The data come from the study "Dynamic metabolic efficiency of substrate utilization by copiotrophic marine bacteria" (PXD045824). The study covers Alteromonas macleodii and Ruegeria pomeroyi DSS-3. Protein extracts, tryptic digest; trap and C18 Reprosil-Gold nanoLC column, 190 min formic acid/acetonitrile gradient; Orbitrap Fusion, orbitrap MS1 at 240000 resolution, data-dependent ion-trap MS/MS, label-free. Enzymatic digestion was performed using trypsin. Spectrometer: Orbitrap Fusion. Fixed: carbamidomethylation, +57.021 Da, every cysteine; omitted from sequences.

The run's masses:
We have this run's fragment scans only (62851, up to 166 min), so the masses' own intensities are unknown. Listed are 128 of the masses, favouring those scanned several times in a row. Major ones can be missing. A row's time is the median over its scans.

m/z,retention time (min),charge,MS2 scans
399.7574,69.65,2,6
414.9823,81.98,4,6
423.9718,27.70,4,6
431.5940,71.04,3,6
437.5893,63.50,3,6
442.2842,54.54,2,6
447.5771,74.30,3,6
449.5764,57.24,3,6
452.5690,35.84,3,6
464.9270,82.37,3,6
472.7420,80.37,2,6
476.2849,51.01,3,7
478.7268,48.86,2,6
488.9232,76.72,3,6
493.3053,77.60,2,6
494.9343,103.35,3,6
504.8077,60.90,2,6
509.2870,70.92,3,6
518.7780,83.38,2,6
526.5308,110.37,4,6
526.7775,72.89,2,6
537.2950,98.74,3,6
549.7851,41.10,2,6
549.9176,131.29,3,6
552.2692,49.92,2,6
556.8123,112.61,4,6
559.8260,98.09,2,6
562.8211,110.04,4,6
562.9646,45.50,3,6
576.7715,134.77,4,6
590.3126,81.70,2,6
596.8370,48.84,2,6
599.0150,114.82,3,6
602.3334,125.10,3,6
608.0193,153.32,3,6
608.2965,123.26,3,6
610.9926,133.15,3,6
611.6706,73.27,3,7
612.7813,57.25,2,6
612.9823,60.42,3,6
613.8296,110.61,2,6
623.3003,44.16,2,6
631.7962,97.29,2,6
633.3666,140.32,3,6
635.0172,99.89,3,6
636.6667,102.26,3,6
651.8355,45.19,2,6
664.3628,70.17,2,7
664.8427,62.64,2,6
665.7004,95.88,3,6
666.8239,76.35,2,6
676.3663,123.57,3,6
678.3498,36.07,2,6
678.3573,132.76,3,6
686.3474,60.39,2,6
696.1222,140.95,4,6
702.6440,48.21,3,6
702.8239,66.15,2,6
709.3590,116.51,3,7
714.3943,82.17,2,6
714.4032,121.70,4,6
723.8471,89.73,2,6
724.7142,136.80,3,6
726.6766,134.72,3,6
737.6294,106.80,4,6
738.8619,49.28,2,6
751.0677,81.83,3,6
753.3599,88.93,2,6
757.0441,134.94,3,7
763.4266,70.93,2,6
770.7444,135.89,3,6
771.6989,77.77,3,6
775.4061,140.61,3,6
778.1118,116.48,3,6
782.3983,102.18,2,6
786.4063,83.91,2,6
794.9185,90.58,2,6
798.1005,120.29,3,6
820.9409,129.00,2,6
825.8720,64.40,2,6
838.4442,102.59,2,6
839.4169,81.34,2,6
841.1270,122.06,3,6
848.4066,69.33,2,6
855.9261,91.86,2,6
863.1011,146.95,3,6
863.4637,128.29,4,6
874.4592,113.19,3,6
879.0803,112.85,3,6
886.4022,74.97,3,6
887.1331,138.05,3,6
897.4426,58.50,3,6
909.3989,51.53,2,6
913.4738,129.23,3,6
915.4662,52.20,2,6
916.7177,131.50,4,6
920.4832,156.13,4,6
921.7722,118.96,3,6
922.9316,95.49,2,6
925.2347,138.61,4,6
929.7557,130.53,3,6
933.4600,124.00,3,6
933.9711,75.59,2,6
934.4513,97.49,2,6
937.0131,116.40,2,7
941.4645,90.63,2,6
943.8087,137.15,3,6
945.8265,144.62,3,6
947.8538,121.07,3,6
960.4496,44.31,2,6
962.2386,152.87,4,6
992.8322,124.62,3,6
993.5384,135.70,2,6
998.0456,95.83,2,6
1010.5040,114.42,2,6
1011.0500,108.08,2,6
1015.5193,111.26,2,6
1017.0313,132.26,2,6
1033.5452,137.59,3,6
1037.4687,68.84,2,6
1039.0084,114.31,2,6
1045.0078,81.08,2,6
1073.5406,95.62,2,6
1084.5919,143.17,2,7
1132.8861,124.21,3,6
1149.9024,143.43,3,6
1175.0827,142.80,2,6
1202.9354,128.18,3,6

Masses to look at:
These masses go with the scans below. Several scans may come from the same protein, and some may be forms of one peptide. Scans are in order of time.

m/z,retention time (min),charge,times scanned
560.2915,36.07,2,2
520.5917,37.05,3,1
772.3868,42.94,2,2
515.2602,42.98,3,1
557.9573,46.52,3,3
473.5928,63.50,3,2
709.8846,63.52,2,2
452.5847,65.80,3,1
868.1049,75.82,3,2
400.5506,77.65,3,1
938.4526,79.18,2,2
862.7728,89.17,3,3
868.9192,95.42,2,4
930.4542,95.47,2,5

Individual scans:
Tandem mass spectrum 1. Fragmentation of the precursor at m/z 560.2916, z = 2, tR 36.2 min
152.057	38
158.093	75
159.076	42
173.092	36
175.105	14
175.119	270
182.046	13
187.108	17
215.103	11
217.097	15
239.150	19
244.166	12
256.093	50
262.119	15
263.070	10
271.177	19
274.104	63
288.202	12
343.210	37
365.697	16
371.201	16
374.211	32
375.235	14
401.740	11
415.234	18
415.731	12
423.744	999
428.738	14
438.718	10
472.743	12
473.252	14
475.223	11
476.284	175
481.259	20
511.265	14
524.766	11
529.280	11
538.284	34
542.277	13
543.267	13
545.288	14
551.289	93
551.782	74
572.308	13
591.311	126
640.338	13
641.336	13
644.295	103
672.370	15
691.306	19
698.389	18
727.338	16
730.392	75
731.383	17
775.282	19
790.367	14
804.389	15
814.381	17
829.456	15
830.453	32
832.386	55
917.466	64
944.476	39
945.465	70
Peptide call: ASDVRDTSLR 0.99
From: DNA-directed RNA polymerase subunit beta (rpoB, Q5LMQ5)
Explained peaks:
y1-NH3	158.093
b2	159.076
y1	175.119
int DV-CO	187.108
int DV	215.103
b3-H2O	256.093
y2-NH3	271.177
b3	274.104
y2	288.202
y6-NH3 2+	365.697
y6 2+	374.211
y3	375.235
y7-NH3 2+	415.234
y7 2+	423.744
y8-NH3 2+	472.743
y4	476.284
y8 2+	481.259
b5-H2O	511.265
y9 2+	524.766
b5	529.280
precursor-H2O 2+	551.289
precursor-NH3 2+	551.782
y5	591.311
b6	644.295
b7-H2O	727.338
y6-NH3	730.392
a8	804.389
b8-H2O	814.381
y7-NH3	829.456
b8	832.386
a9	917.466
y8-NH3	944.476
b9	945.465

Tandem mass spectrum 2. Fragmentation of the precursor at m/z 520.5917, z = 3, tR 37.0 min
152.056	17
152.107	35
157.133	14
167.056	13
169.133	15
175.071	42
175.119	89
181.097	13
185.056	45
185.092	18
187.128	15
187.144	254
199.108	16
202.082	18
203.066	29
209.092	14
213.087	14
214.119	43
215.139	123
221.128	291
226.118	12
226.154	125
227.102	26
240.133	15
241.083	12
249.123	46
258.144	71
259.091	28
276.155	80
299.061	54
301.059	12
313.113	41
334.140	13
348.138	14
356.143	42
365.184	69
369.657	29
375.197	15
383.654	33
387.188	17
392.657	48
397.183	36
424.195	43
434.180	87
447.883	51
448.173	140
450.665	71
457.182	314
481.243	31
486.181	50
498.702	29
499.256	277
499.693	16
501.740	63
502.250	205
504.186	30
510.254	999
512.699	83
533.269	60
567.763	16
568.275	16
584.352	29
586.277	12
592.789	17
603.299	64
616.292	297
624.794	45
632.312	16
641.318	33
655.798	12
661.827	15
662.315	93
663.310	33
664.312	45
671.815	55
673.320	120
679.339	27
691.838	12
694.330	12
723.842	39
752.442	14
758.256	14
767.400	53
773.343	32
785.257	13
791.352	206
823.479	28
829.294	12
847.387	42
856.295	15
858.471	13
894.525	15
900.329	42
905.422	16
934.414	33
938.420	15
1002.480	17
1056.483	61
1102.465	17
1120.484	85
Peptide call: ITPKGESPM[+15.9949]TPEEK 0.99
From: DNA-directed RNA polymerase subunit beta (rpoB, Q5LMQ5)
Explained peaks:
a2	187.144
b2	215.139
y2-H2O	258.144
y2	276.155
int PEE	356.143
y3-H2O	387.188
y7 2+	424.195
precursor-CH4SO 3+	499.256
y4	502.250
y5-NH3	586.277
y11-CH4SO 2+	592.789
y5	603.299
y11 2+	624.794
y12-CH4SO 2+	641.318
y12-H2O 2+	664.312
y12 2+	673.320
y13 2+	723.842
y7	847.387
y8	934.414
y10-CH4SO	1056.483
y10-H2O	1102.465
y10	1120.484

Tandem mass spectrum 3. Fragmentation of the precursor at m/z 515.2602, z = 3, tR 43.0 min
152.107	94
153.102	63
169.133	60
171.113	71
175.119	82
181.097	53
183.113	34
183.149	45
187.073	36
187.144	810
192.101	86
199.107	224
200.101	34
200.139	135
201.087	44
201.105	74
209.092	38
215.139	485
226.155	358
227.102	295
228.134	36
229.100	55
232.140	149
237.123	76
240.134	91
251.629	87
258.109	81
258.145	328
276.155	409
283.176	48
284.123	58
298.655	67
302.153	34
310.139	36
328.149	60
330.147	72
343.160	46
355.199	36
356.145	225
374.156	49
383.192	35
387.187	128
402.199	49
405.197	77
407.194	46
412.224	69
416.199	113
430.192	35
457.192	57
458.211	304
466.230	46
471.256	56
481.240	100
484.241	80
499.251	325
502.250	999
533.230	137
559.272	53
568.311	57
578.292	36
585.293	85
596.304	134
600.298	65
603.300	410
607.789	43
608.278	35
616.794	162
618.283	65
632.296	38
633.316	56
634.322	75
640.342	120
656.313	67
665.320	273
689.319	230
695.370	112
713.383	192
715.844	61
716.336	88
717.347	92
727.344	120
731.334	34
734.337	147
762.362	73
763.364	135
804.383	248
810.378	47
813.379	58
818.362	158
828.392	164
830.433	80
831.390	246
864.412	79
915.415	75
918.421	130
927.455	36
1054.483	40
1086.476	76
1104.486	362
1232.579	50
Compared with scan 2, this peptide measures about 15.99 Da lighter. Recurring here: scan 2's b2, y2, y4 and y5. Shifted by that mass, divided by the ion's charge: that scan's y7 to 831.390, y7 2+ to 416.199, y8 to 918.421, y10 to 1104.486, y11 2+ to 616.794.
Peptide call: ITPKGESPMTPEEK 0.99
From: DNA-directed RNA polymerase subunit beta (rpoB, Q5LMQ5)
Explained peaks:
int TP-CO	171.113
int TP-H2O	181.097
int GE	187.073
a2	187.144
int TP	199.107
int PM-CO	201.105
int PE-H2O	209.092
b2	215.139
int PK	226.155
int PE	227.102
int PM	229.100
y4 2+	251.629
y2-H2O	258.145
y2	276.155
int PKG	283.176
y5 2+	302.153
int TPE-H2O	310.139
int TPE	328.149
int PMT	330.147
int PEE	356.145
y3-H2O	387.187
int KGES	402.199
y3	405.197
y7-H2O 2+	407.194
y7 2+	416.199
int TPEE	457.192
y4-H2O	484.241
int PKGES	499.251
y4	502.250
y5-H2O	585.293
int PKGESP	596.304
y5	603.300
y11-H2O 2+	607.789
y11-NH3 2+	608.278
y11 2+	616.794
y12-H2O 2+	656.313
y12 2+	665.320
b7-H2O	695.370
b7	713.383
y13 2+	715.844
y6	734.337
y7-H2O	813.379
y7	831.390
y8	918.421
y10-H2O	1086.476
y10	1104.486
y11	1232.579

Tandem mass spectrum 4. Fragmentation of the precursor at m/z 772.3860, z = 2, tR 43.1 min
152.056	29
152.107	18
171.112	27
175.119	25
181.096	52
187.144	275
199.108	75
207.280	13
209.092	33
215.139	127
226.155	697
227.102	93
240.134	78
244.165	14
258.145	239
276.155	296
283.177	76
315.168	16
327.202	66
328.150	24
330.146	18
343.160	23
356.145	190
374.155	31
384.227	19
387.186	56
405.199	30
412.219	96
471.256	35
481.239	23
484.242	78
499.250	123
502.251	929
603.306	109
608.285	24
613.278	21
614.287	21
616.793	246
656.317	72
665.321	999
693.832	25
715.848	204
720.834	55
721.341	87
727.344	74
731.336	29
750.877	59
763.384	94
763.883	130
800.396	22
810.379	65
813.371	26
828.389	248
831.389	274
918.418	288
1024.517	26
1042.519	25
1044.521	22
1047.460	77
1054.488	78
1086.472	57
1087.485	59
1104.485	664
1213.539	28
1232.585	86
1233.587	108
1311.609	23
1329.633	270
Same neutral mass as scan 3, in a different charge state and at about the same time. Recurring here: that scan's y4, y7, y8, y10, y11, y11 2+, y12 2+ and y13 2+.
Peptide call: ITPKGESPMTPEEK 0.99
From: DNA-directed RNA polymerase subunit beta (rpoB, Q5LMQ5)
Explained peaks:
int TP-CO	171.112
int TP-H2O	181.096
a2	187.144
int TP	199.108
int PE-H2O	209.092
b2	215.139
int PK	226.155
int PE	227.102
y2-H2O	258.145
y2	276.155
int PKG	283.177
int KGE	315.168
int TPK	327.202
int TPE	328.150
int PMT	330.146
int PEE	356.145
y3-H2O	387.186
y3	405.199
int PKGE	412.219
y4-H2O	484.242
int PKGES	499.250
y4	502.251
y11-NH3 2+	608.285
y11 2+	616.793
y12-H2O 2+	656.317
y12 2+	665.321
y13 2+	715.848
precursor-H2O 2+	763.384
precursor-H2O 2+ 13C	763.883
y7-H2O	813.371
y7	831.389
y8	918.418
b10-H2O	1024.517
b10	1042.519
y9	1047.460
y10-H2O	1086.472
y10-H2O 13C	1087.485
y10	1104.485
y11	1232.585
y11 13C	1233.587
y12	1329.633

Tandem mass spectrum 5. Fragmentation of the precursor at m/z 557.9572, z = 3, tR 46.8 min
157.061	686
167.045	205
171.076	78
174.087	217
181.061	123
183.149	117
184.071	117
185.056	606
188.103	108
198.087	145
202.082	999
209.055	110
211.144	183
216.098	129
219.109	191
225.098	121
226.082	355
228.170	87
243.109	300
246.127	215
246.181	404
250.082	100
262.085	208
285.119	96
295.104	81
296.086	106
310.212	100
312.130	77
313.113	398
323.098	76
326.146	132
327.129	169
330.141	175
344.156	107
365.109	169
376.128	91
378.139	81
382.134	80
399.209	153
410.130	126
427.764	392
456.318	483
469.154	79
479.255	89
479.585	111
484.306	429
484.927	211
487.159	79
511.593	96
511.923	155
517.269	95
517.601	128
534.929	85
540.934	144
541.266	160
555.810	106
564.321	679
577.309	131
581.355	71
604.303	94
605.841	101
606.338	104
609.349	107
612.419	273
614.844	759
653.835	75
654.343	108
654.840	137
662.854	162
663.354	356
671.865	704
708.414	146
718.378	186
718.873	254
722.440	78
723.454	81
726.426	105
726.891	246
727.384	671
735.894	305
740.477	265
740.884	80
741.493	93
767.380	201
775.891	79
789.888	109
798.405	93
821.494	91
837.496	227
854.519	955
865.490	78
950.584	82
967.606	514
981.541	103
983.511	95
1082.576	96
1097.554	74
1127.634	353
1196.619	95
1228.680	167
Peptide call: SNQNTCINQRPLVK 0.99
From: DNA-directed RNA polymerase subunit beta (rpoB, Q5LMQ5)
Explained peaks:
a2	174.087
int PL-CO	183.149
b2-H2O	184.071
b2-NH3	185.056
int NT-CO	188.103
int NT-H2O	198.087
b2	202.082
int PL	211.144
int NT	216.098
y2-H2O	228.170
int NQ	243.109
y2	246.181
int TC	262.085
int PLV	310.212
b3-H2O	312.130
b3-NH3	313.113
int QNT-H2O	326.146
b3	330.141
int QNT	344.156
int NTC	376.128
int NQR	399.209
y7 2+	427.764
y4	456.318
y8 2+	484.306
y9-NH3 2+	555.810
y9 2+	564.321
y10-H2O 2+	605.841
y10-H2O 2+ 13C	606.338
y5	612.419
y10 2+	614.844
y11-H2O 2+	662.854
y11-NH3 2+	663.354
y11 2+	671.865
y6-NH3	723.454
y12-H2O 2+	726.891
y12-NH3 2+	727.384
y12 2+	735.894
y6	740.477
y7-NH3	837.496
y7	854.519
y8-NH3	950.584
y8	967.606
y9	1127.634
y10	1228.680

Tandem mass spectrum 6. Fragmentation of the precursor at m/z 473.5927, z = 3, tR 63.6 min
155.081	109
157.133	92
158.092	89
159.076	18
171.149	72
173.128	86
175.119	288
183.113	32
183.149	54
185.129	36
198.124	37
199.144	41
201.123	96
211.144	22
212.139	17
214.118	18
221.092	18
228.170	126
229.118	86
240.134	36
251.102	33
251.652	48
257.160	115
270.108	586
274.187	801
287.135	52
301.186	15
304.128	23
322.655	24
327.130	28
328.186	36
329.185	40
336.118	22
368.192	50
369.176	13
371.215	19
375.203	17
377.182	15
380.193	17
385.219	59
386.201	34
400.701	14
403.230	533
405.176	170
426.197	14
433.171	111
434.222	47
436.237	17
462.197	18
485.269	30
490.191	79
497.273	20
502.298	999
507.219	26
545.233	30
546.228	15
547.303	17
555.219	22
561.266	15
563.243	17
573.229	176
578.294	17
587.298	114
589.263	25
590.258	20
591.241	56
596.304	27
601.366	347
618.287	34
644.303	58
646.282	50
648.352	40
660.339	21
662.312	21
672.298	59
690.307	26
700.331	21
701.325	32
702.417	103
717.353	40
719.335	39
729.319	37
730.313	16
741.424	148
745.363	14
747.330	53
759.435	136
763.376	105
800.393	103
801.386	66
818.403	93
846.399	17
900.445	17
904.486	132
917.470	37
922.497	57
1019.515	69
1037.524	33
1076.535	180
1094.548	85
Peptide call: VKPGDYGTVVEVR 0.99
From: DNA-directed RNA polymerase subunit beta (rpoB, Q5LMQ5)
Explained peaks:
int PG	155.081
y1-NH3	158.092
int GT	159.076
int VV-CO	171.149
int TV-CO	173.128
y1	175.119
b4-NH3 2+	183.113
int VV	199.144
int TV	201.123
b2-NH3	211.144
int YG	221.092
b2	228.170
int VE	229.118
b5-H2O 2+	240.134
y4 2+	251.652
y2-NH3	257.160
int PGD	270.108
y2	274.187
y5 2+	301.186
int VVE	328.186
int GDY	336.118
y7-H2O 2+	371.215
y3-H2O	385.219
y3-NH3	386.201
b8-H2O 2+	400.701
y3	403.230
int PGDY	433.171
y4-NH3	485.269
int PGDYG	490.191
b5	497.273
y4	502.298
y11-H2O 2+	587.298
int PGDYGT	591.241
y11 2+	596.304
y5	601.366
b6	660.339
b7-NH3	700.331
y6	702.417
b7	717.353
y7-H2O	741.424
y7	759.435
b8-H2O	800.393
b8	818.403
b9-NH3	900.445
y8-H2O	904.486
b9	917.470
y8	922.497
y9-H2O	1019.515
y9	1037.524
y10-H2O	1076.535
y10	1094.548

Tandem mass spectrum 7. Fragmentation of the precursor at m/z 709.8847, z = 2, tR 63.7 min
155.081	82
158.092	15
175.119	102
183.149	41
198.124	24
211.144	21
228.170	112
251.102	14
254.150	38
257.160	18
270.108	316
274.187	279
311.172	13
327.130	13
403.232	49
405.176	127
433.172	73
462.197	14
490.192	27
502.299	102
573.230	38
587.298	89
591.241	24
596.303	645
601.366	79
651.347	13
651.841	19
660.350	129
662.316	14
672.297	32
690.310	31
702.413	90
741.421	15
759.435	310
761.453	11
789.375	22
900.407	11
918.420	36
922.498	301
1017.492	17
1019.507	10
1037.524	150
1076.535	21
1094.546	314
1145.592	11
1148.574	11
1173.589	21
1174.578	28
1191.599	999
Same neutral mass as scan 6, at another charge and at about the same time. The peaks in common include that scan's y4, y5, y6, y7, y8, y9, y10 and y11 2+.
Peptide call: VKPGDYGTVVEVR 0.99
From: DNA-directed RNA polymerase subunit beta (rpoB, Q5LMQ5)
Explained peaks:
int PG	155.081
y1-NH3	158.092
y1	175.119
b2-NH3	211.144
b2	228.170
y2-NH3	257.160
int PGD	270.108
y2	274.187
y3	403.232
int PGDY	433.172
int PGDYG	490.192
y4	502.299
y11-H2O 2+	587.298
int PGDYGT	591.241
y11 2+	596.303
y5	601.366
y12-H2O 2+	651.347
y12-NH3 2+	651.841
y12 2+	660.350
y6	702.413
y7-H2O	741.421
y7	759.435
y8	922.498
y9-H2O	1019.507
y9	1037.524
y10-H2O	1076.535
y10	1094.546
b11	1145.592
y11-H2O	1173.589
y11-NH3	1174.578
y11	1191.599

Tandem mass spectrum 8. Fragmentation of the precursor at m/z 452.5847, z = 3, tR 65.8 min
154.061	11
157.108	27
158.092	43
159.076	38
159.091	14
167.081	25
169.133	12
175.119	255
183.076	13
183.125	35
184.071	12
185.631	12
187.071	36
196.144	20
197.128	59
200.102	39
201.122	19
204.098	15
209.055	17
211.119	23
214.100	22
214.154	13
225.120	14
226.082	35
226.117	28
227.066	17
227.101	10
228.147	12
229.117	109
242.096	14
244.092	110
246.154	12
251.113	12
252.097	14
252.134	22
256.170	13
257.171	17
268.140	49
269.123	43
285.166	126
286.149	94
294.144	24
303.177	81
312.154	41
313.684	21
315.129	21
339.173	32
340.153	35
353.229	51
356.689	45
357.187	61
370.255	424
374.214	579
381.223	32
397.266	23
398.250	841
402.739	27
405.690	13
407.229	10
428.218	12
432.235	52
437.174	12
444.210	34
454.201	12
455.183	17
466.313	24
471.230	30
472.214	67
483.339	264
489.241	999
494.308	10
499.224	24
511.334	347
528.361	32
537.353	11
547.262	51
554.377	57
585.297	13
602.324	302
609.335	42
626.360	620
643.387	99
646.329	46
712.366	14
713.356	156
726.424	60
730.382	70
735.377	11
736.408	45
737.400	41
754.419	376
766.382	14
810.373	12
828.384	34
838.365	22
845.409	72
Peptide call: RAGIIDQIDAQR 0.99
From: DNA-directed RNA polymerase subunit beta (rpoB, Q5LMQ5)
Explained peaks:
y1-H2O	157.108
y1-NH3	158.092
int DA-CO	159.076
y1	175.119
int DA	187.071
int AQ	200.102
int ID-CO	201.122
b2-NH3	211.119
b2	228.147
int ID	229.117
int DQ	244.092
b5 2+	256.170
a3	257.171
b3-NH3	268.140
b3	285.166
y2-NH3	286.149
y2	303.177
b6 2+	313.684
int DAQ	315.129
y6-H2O 2+	356.689
y3-NH3	357.187
a4	370.255
y3	374.214
b4-NH3	381.223
b4	398.250
y4-H2O	471.230
y4-NH3	472.214
a5	483.339
y4	489.241
b5-NH3	494.308
b5	511.334
y5-NH3	585.297
y5	602.324
b6-NH3	609.335
b6	626.360
y6-H2O	712.366
y6-NH3	713.356
a7	726.424
y6	730.382
b7-H2O	736.408
b7	754.419
y7-NH3	828.384
y7	845.409

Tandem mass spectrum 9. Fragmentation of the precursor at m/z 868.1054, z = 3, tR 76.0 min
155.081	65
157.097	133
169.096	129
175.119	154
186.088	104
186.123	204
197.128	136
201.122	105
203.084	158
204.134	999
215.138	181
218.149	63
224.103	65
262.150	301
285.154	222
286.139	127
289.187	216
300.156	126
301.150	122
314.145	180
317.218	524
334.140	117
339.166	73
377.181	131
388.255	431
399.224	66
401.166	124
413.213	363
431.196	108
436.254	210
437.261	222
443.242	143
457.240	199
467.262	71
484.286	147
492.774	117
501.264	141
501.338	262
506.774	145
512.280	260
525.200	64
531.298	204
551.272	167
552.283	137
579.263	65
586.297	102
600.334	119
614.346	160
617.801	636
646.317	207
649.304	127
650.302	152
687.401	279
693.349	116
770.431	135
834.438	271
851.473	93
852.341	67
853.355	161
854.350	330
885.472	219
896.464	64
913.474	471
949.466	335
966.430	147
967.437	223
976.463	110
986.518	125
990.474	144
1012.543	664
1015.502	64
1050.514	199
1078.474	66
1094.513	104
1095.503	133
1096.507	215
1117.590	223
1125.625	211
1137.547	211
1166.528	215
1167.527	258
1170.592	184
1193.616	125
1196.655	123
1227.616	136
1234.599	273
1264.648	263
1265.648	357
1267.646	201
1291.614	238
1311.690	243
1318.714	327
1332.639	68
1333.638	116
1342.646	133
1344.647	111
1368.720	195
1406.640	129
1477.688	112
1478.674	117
Peptide call: VGQQVSKGEVIADGPSTDM[+15.9949]GELALGK 0.99
From: DNA-directed RNA polymerase subunit beta (rpoB, Q5LMQ5)
Explained peaks:
int GP	155.081
b2	157.097
int GQ	186.088
y2-H2O	186.123
y2	204.134
b3	285.154
int GEV	286.139
int IAD	300.156
int GQQ	314.145
y3	317.218
y4	388.255
int GEVI	399.224
int PSTD	401.166
b4	413.213
b9 2+	457.240
a5	484.286
y5	501.338
b10 2+	506.774
b5	512.280
y12 2+	617.801
y13 2+	646.317
y7	687.401
y8	834.438
a9	885.472
b9	913.474
y9	949.466
y10-CH4SO	986.518
b10	1012.543
y10	1050.514
b11	1125.625
y11	1137.547
y12-CH4SO	1170.592
b12	1196.655
y13-CH4SO	1227.616
y12	1234.599
y13	1291.614
b13	1311.690
y14-CH4SO	1342.646
b14	1368.720
y14	1406.640
y15	1477.688

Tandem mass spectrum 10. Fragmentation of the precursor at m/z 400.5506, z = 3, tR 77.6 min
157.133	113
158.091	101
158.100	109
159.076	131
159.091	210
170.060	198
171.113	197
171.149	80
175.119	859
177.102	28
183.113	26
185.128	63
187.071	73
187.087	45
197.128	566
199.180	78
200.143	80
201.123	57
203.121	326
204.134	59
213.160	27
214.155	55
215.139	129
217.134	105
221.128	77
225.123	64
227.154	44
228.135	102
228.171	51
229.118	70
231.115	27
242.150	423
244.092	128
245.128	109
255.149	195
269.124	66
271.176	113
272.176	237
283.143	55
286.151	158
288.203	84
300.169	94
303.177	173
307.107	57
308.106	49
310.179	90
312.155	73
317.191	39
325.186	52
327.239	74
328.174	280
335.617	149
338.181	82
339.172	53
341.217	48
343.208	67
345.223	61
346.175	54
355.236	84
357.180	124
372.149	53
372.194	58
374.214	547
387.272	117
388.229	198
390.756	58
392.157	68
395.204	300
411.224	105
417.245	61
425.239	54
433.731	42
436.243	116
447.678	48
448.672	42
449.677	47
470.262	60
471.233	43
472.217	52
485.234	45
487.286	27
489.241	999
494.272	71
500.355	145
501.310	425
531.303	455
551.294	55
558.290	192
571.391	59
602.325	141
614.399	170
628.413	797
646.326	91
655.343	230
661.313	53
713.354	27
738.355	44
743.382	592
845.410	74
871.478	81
Compared with scan 8, the neutral mass is about 156.10 Da lighter. Shared peaks include scan 8's y1, y2, y3, y4, y5 and y7. Moved by the same mass: that scan's b4 to 242.150 (b3 here), b5 to 355.236 (b4 here), b6 to 470.262 (b5 here).
Peptide call: AGIIDQIDAQR 0.99
From: DNA-directed RNA polymerase subunit beta (rpoB, Q5LMQ5)
Explained peaks:
y1-NH3	158.091
y1	175.119
a3	214.155
b3	242.150
y2-NH3	286.151
y2	303.177
a4	327.239
b4	355.236
y6-NH3 2+	357.180
y3	374.214
b5	470.262
y4-H2O	471.233
y4-NH3	472.217
y4	489.241
y5	602.325
y6-NH3	713.354
y7	845.410
Probably co-isolated: GIGALVIR, 2+, precursor 399.76. Ions: b2 171.113, b3 228.135, y2 288.203, y3 387.272, y4 500.355, y5 571.391, y6 628.413

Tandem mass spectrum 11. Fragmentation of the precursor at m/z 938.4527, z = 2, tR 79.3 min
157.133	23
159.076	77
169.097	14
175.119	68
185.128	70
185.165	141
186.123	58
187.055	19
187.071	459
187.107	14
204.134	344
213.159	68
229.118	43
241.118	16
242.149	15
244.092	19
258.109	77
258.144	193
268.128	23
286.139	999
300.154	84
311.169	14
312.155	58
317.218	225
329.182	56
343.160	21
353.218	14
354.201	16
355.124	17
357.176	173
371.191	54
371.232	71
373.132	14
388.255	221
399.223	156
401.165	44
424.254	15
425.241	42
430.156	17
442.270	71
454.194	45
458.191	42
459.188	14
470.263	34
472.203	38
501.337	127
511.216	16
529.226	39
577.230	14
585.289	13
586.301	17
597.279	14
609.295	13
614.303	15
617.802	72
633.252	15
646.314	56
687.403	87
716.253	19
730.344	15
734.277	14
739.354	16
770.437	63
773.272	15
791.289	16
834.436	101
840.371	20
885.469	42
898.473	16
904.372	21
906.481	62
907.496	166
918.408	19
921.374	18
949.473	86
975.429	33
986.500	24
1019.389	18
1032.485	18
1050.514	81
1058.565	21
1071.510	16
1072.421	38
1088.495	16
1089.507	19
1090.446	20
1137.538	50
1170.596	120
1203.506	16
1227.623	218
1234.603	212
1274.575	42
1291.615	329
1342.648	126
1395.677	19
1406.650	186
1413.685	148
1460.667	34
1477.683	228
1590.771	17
Relative to scan 9, the neutral mass is about 726.40 Da lighter. Shared peaks include scan 9's y10, y11, y12, y12 2+, y13, y13 2+, y14 and y15. Moved by the same mass: that scan's b9 to 187.071 (b2 here), b10 to 286.139 (b3 here), b11 to 399.223 (b4 here), b12 to 470.263 (b5 here), b13 to 585.289 (b6 here).
Peptide call: GEVIADGPSTDM[+15.9949]GELALGK 0.99
From: DNA-directed RNA polymerase subunit beta (rpoB, Q5LMQ5)
Explained peaks:
int IA-CO	157.133
a2	159.076
int IA	185.128
int VI-CO	185.165
y2-H2O	186.123
b2	187.071
y2-NH3	187.107
y2	204.134
int VI	213.159
int EV	229.118
int ALG	242.149
int ADG	244.092
a3	258.144
b3-H2O	268.128
b3	286.139
int IAD	300.154
y3	317.218
int GPST	343.160
int IADG	357.176
int GELA	371.191
y4-NH3	371.232
y4	388.255
b4	399.223
int PSTD	401.165
b5	470.263
y5	501.337
b6	585.289
y12-NH3 2+	609.295
y12 2+	617.802
y13 2+	646.314
y7	687.403
y15-H2O 2+	730.344
b8	739.354
y8-CH4SO	770.437
y8	834.436
y9-CH4SO	885.469
y9	949.473
y10	1050.514
y11	1137.538
y12-CH4SO	1170.596
y13-CH4SO	1227.623
y12	1234.603
y13	1291.615
y14-CH4SO	1342.648
y14	1406.650
y15-CH4SO	1413.685
y15-NH3	1460.667
y15	1477.683
y16	1590.771

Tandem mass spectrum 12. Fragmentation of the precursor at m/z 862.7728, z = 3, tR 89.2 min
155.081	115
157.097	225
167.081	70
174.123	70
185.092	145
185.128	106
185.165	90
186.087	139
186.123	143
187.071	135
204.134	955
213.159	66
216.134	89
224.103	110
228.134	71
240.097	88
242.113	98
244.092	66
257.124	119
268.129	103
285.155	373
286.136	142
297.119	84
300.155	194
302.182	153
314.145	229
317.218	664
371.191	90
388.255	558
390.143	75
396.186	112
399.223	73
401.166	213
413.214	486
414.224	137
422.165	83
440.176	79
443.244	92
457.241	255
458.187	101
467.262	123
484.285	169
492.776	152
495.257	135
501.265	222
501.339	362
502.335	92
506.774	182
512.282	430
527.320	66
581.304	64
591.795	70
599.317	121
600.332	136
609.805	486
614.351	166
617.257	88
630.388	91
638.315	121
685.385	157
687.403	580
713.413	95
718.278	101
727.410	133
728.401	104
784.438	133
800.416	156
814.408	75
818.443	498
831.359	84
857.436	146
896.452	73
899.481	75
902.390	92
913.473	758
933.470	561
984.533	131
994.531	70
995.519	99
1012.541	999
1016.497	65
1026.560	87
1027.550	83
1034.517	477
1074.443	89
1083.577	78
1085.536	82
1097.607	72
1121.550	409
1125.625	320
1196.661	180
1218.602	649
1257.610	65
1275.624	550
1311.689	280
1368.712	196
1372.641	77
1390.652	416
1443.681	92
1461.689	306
Relative to scan 9, the neutral mass is about 16.00 Da lighter. The peaks in common include that scan's b12, b13, b14, y2, y3, y4, y5 and y7. Shifted by that mass: scan 9's y8 to 818.443, y9 to 933.470, y10 to 1034.517, y11 to 1121.550, y12 to 1218.602.
Peptide call: VGQQVSKGEVIADGPSTDMGELALGK 0.99
From: DNA-directed RNA polymerase subunit beta (rpoB, Q5LMQ5)
Explained peaks:
int GP	155.081
b2	157.097
int PS-H2O	167.081
int PS	185.092
int IA	185.128
int VI-CO	185.165
int GQ	186.087
y2-H2O	186.123
int GE	187.071
y2	204.134
int VI	213.159
int SK	216.134
int GPS-H2O	224.103
int QV	228.134
int GPS	242.113
int ADG	244.092
int QQ	257.124
b3-NH3	268.129
b3	285.155
int IAD	300.155
int GQQ	314.145
y3	317.218
int GELA	371.191
y4	388.255
b4-NH3	396.186
int GEVI	399.223
int PSTD	401.166
b4	413.214
b9 2+	457.241
a5	484.285
b5-NH3	495.257
y5	501.339
b10 2+	506.774
b5	512.282
b6-H2O	581.304
b6	599.317
y12 2+	609.805
y13 2+	638.315
y7	687.403
b7	727.410
b8	784.438
y8	818.443
b9-NH3	896.452
b9	913.473
y9	933.470
b10-H2O	994.531
b10-NH3	995.519
b10	1012.541
y10	1034.517
y11	1121.550
b11	1125.625
b12	1196.661
y12	1218.602
y13-H2O	1257.610
y13	1275.624
b13	1311.689
b14	1368.712
y14-H2O	1372.641
y14	1390.652
y15-H2O	1443.681
y15	1461.689

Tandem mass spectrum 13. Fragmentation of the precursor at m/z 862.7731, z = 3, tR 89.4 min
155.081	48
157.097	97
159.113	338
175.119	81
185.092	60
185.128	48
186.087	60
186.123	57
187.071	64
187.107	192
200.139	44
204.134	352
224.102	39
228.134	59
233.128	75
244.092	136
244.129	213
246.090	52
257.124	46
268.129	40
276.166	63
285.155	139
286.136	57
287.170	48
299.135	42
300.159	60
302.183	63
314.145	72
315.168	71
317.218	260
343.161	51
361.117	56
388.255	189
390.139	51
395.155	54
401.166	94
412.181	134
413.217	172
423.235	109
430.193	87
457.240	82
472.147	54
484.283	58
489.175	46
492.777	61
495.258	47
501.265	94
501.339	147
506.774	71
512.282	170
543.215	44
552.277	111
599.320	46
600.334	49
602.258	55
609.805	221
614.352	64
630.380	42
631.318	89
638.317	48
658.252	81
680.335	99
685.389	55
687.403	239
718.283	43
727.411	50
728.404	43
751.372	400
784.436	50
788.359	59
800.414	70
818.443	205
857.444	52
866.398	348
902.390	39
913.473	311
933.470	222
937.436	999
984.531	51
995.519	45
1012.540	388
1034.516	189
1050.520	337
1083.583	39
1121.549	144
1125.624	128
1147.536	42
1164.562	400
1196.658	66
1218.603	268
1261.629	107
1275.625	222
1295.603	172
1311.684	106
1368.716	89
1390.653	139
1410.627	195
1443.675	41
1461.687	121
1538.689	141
Same precursor as scan 12 and at about the same time. Recurring here: that scan's y10, y11, y12, y12 2+, y13, y13 2+, y14 and y15.
Peptide call: VGQQVSKGEVIADGPSTDMGELALGK 0.99
From: DNA-directed RNA polymerase subunit beta (rpoB, Q5LMQ5)
Explained peaks:
int GP	155.081
b2	157.097
y3 2+	159.113
int PS	185.092
int IA	185.128
int GQ	186.087
y2-H2O	186.123
int GE	187.071
y2-NH3	187.107
int QV-CO	200.139
y2	204.134
int QV	228.134
int ADG	244.092
int QQ	257.124
b3-NH3	268.129
b3	285.155
int GQQ	314.145
y3	317.218
int GPST	343.161
y4	388.255
int PSTD	401.166
b4	413.217
b9 2+	457.240
b5-NH3	495.258
y5	501.339
b10 2+	506.774
b5	512.282
y11-H2O 2+	552.277
b6	599.320
y12 2+	609.805
y6	630.380
y13 2+	638.317
y7	687.403
b7	727.411
b8	784.436
y8	818.443
b9	913.473
y9	933.470
b10-NH3	995.519
b10	1012.540
y10	1034.516
y11	1121.549
b11	1125.624
b12	1196.658
y12	1218.603
y13	1275.625
b13	1311.684
b14	1368.716
y14	1390.653
y15-H2O	1443.675
y15	1461.687
Probably co-isolated: SVGADMNIADAQEFTR, 2+, precursor 862.90. Ions: y1 175.119, b3 244.129, y2 276.166, b4 315.168, y3 423.235, b5 430.193, y5 680.335, y6 751.372, b8 788.359, y7 866.398, y8 937.436, y9 1050.520, y10 1164.562, y11 1295.603, y12 1410.627, y14 1538.689

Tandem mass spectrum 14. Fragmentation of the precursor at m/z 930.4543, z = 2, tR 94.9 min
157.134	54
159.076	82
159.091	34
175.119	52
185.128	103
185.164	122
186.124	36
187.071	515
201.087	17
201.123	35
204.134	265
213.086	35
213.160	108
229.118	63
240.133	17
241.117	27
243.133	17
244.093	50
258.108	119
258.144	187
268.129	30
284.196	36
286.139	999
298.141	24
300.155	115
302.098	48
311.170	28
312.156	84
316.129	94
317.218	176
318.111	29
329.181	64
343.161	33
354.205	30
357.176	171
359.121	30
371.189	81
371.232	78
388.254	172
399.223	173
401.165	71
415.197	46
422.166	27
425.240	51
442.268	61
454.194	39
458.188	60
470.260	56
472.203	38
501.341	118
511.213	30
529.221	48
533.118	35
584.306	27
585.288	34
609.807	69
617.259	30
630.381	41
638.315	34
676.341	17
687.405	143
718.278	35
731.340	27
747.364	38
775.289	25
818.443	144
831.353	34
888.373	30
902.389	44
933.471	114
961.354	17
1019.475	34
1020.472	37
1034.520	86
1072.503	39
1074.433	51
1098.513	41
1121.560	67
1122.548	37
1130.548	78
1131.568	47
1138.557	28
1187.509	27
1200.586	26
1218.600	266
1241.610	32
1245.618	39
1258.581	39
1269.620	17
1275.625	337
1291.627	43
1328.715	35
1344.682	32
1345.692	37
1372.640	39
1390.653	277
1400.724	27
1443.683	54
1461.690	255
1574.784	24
Relative to scan 11, the neutral mass is about 16.00 Da lighter. The peaks in common include that scan's b4, b5, b6, y2, y3, y4, y5 and y7. Moved by the same mass: scan 11's y8 to 818.443, y9 to 933.471, y10 to 1034.520, y11 to 1121.560, y12 to 1218.600.
Peptide call: GEVIADGPSTDMGELALGK 0.99
From: DNA-directed RNA polymerase subunit beta (rpoB, Q5LMQ5)
Explained peaks:
int IA-CO	157.134
a2	159.076
int IA	185.128
int VI-CO	185.164
y2-H2O	186.124
b2	187.071
int EV-CO	201.123
y2	204.134
int VI	213.160
int EV	229.118
int EL	243.133
int ADG	244.093
a3	258.144
b3-H2O	268.129
int VIA	284.196
b3	286.139
int IAD	300.155
y3	317.218
int MGE	318.111
int GPST	343.161
int IADG	357.176
int GELA	371.189
y4-NH3	371.232
y4	388.254
b4	399.223
int PSTD	401.165
a5	442.268
b5	470.260
y5	501.341
b6	585.288
y12 2+	609.807
y6	630.381
y13 2+	638.315
y7	687.405
y15 2+	731.340
y8	818.443
y9	933.471
y10	1034.520
y11	1121.560
y12-H2O	1200.586
y12	1218.600
y13	1275.625
y14-H2O	1372.640
y14	1390.653
y15-H2O	1443.683
y15	1461.690
y16	1574.784

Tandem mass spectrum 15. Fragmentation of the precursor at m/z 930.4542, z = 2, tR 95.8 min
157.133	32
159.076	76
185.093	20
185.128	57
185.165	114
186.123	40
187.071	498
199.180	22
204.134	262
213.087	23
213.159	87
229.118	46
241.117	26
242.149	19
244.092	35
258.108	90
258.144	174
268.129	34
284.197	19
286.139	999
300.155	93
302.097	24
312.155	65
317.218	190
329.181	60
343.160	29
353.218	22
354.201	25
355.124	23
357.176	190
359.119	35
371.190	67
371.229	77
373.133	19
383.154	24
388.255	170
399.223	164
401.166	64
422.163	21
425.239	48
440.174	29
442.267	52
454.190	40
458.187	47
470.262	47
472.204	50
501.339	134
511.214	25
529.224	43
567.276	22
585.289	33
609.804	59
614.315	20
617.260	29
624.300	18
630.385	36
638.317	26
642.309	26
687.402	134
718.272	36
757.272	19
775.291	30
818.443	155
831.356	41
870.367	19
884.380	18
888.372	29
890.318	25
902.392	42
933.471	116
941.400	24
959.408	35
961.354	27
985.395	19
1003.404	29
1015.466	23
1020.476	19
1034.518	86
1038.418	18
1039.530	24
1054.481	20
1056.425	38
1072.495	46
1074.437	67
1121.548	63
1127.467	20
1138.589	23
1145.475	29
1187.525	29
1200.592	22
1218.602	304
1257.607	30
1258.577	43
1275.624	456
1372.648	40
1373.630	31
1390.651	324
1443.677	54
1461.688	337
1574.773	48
Same precursor as scan 14. The peaks in common include that scan's y11, y12, y12 2+, y13, y13 2+, y14, y15 and y16.
Peptide call: GEVIADGPSTDMGELALGK 0.99
From: DNA-directed RNA polymerase subunit beta (rpoB, Q5LMQ5)
Explained peaks:
int IA-CO	157.133
a2	159.076
int PS	185.093
int IA	185.128
int VI-CO	185.165
y2-H2O	186.123
b2	187.071
y2	204.134
int VI	213.159
int EV	229.118
int ALG	242.149
int ADG	244.092
a3	258.144
b3-H2O	268.129
int VIA	284.197
b3	286.139
int IAD	300.155
y3	317.218
int GPST	343.160
int IADG	357.176
int GELA	371.190
y4-NH3	371.229
y4	388.255
b4	399.223
int PSTD	401.166
a5	442.267
b5	470.262
y5	501.339
b6-H2O	567.276
b6	585.289
y12 2+	609.804
a7	614.315
b7-H2O	624.300
y6	630.385
y13 2+	638.317
b7	642.309
y7	687.402
y8	818.443
y9	933.471
y10	1034.518
y11	1121.548
y12-H2O	1200.592
y12	1218.602
y13-H2O	1257.607
y13	1275.624
y14-H2O	1372.648
y14-NH3	1373.630
y14	1390.651
y15-H2O	1443.677
y15	1461.688
y16	1574.773

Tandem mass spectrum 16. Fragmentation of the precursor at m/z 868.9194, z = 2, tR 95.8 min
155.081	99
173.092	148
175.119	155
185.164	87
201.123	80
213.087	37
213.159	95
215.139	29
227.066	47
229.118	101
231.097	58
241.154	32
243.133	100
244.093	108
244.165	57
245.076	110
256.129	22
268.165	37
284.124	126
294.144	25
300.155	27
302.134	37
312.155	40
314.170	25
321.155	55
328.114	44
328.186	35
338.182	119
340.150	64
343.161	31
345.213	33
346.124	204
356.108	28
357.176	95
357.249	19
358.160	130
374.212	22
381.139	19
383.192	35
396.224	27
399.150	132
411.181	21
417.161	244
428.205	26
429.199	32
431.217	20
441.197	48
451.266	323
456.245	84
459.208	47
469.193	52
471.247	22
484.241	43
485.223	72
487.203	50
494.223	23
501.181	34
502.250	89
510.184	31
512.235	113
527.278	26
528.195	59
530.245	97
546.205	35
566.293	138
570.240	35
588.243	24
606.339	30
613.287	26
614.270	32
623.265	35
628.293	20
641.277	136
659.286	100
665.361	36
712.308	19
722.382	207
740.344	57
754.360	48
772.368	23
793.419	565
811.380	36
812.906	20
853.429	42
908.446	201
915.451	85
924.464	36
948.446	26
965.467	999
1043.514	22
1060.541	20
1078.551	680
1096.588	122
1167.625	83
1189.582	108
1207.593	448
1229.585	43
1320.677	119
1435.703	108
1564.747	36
Peptide call: ATEDLELGDAGVDIYR 0.99
From: DNA-directed RNA polymerase subunit beta (rpoB, Q5LMQ5)
Explained peaks:
b2-H2O	155.081
b2	173.092
y1	175.119
int DL-CO	201.123
int TE-H2O	213.087
int LE-CO	215.139
int ED-H2O	227.066
int DL	229.118
int TE	231.097
int LE	243.133
int GDA	244.093
int ED	245.076
b3-H2O	284.124
int ELG	300.155
b3	302.134
y2-NH3	321.155
int TED-H2O	328.114
int VDI	328.186
y2	338.182
int EDL-H2O	340.150
int DAGV	343.161
int TED	346.124
int LGDA	357.176
int EDL	358.160
b4-H2O	399.150
b4	417.161
y3	451.266
int TEDL	459.208
int DLEL	471.247
int EDLE	487.203
a5	502.250
b5-H2O	512.235
b5	530.245
y4	566.293
b6-H2O	641.277
b6	659.286
y5	665.361
y6	722.382
b7-H2O	754.360
b7	772.368
y7	793.419
b8-H2O	811.380
y8	908.446
y9-NH3	948.446
y9	965.467
y10-H2O	1060.541
y10	1078.551
y11-H2O	1189.582
y11	1207.593
y12	1320.677
y13	1435.703
y14	1564.747

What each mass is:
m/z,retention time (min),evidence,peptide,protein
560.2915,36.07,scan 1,ASDVRDTSLR,rpoB
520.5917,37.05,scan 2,ITPKGESPM[+15.9949]TPEEK,rpoB
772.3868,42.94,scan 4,ITPKGESPMTPEEK,rpoB
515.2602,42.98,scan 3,ITPKGESPMTPEEK,rpoB
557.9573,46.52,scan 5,SNQNTCINQRPLVK,rpoB
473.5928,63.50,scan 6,VKPGDYGTVVEVR,rpoB
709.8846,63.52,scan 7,VKPGDYGTVVEVR,rpoB
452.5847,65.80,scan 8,RAGIIDQIDAQR,rpoB
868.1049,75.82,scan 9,VGQQVSKGEVIADGPSTDM[+15.9949]GELALGK,rpoB
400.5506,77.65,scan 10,AGIIDQIDAQR,rpoB
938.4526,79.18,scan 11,GEVIADGPSTDM[+15.9949]GELALGK,rpoB
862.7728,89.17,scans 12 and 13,VGQQVSKGEVIADGPSTDMGELALGK,rpoB
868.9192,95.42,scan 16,ATEDLELGDAGVDIYR,rpoB
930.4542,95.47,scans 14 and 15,GEVIADGPSTDMGELALGK,rpoB

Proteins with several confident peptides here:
- Scans 1, 2, 3, 4, 5, 6, 7, 8, 9, 10, 11, 12, 13, 14, 15 and 16: 9 peptides of DNA-directed RNA polymerase subunit beta (rpoB, Q5LMQ5). These scans cover residues 740-751, 756-771, 778-817, 906-919 and 929-951 of its 1378 residues.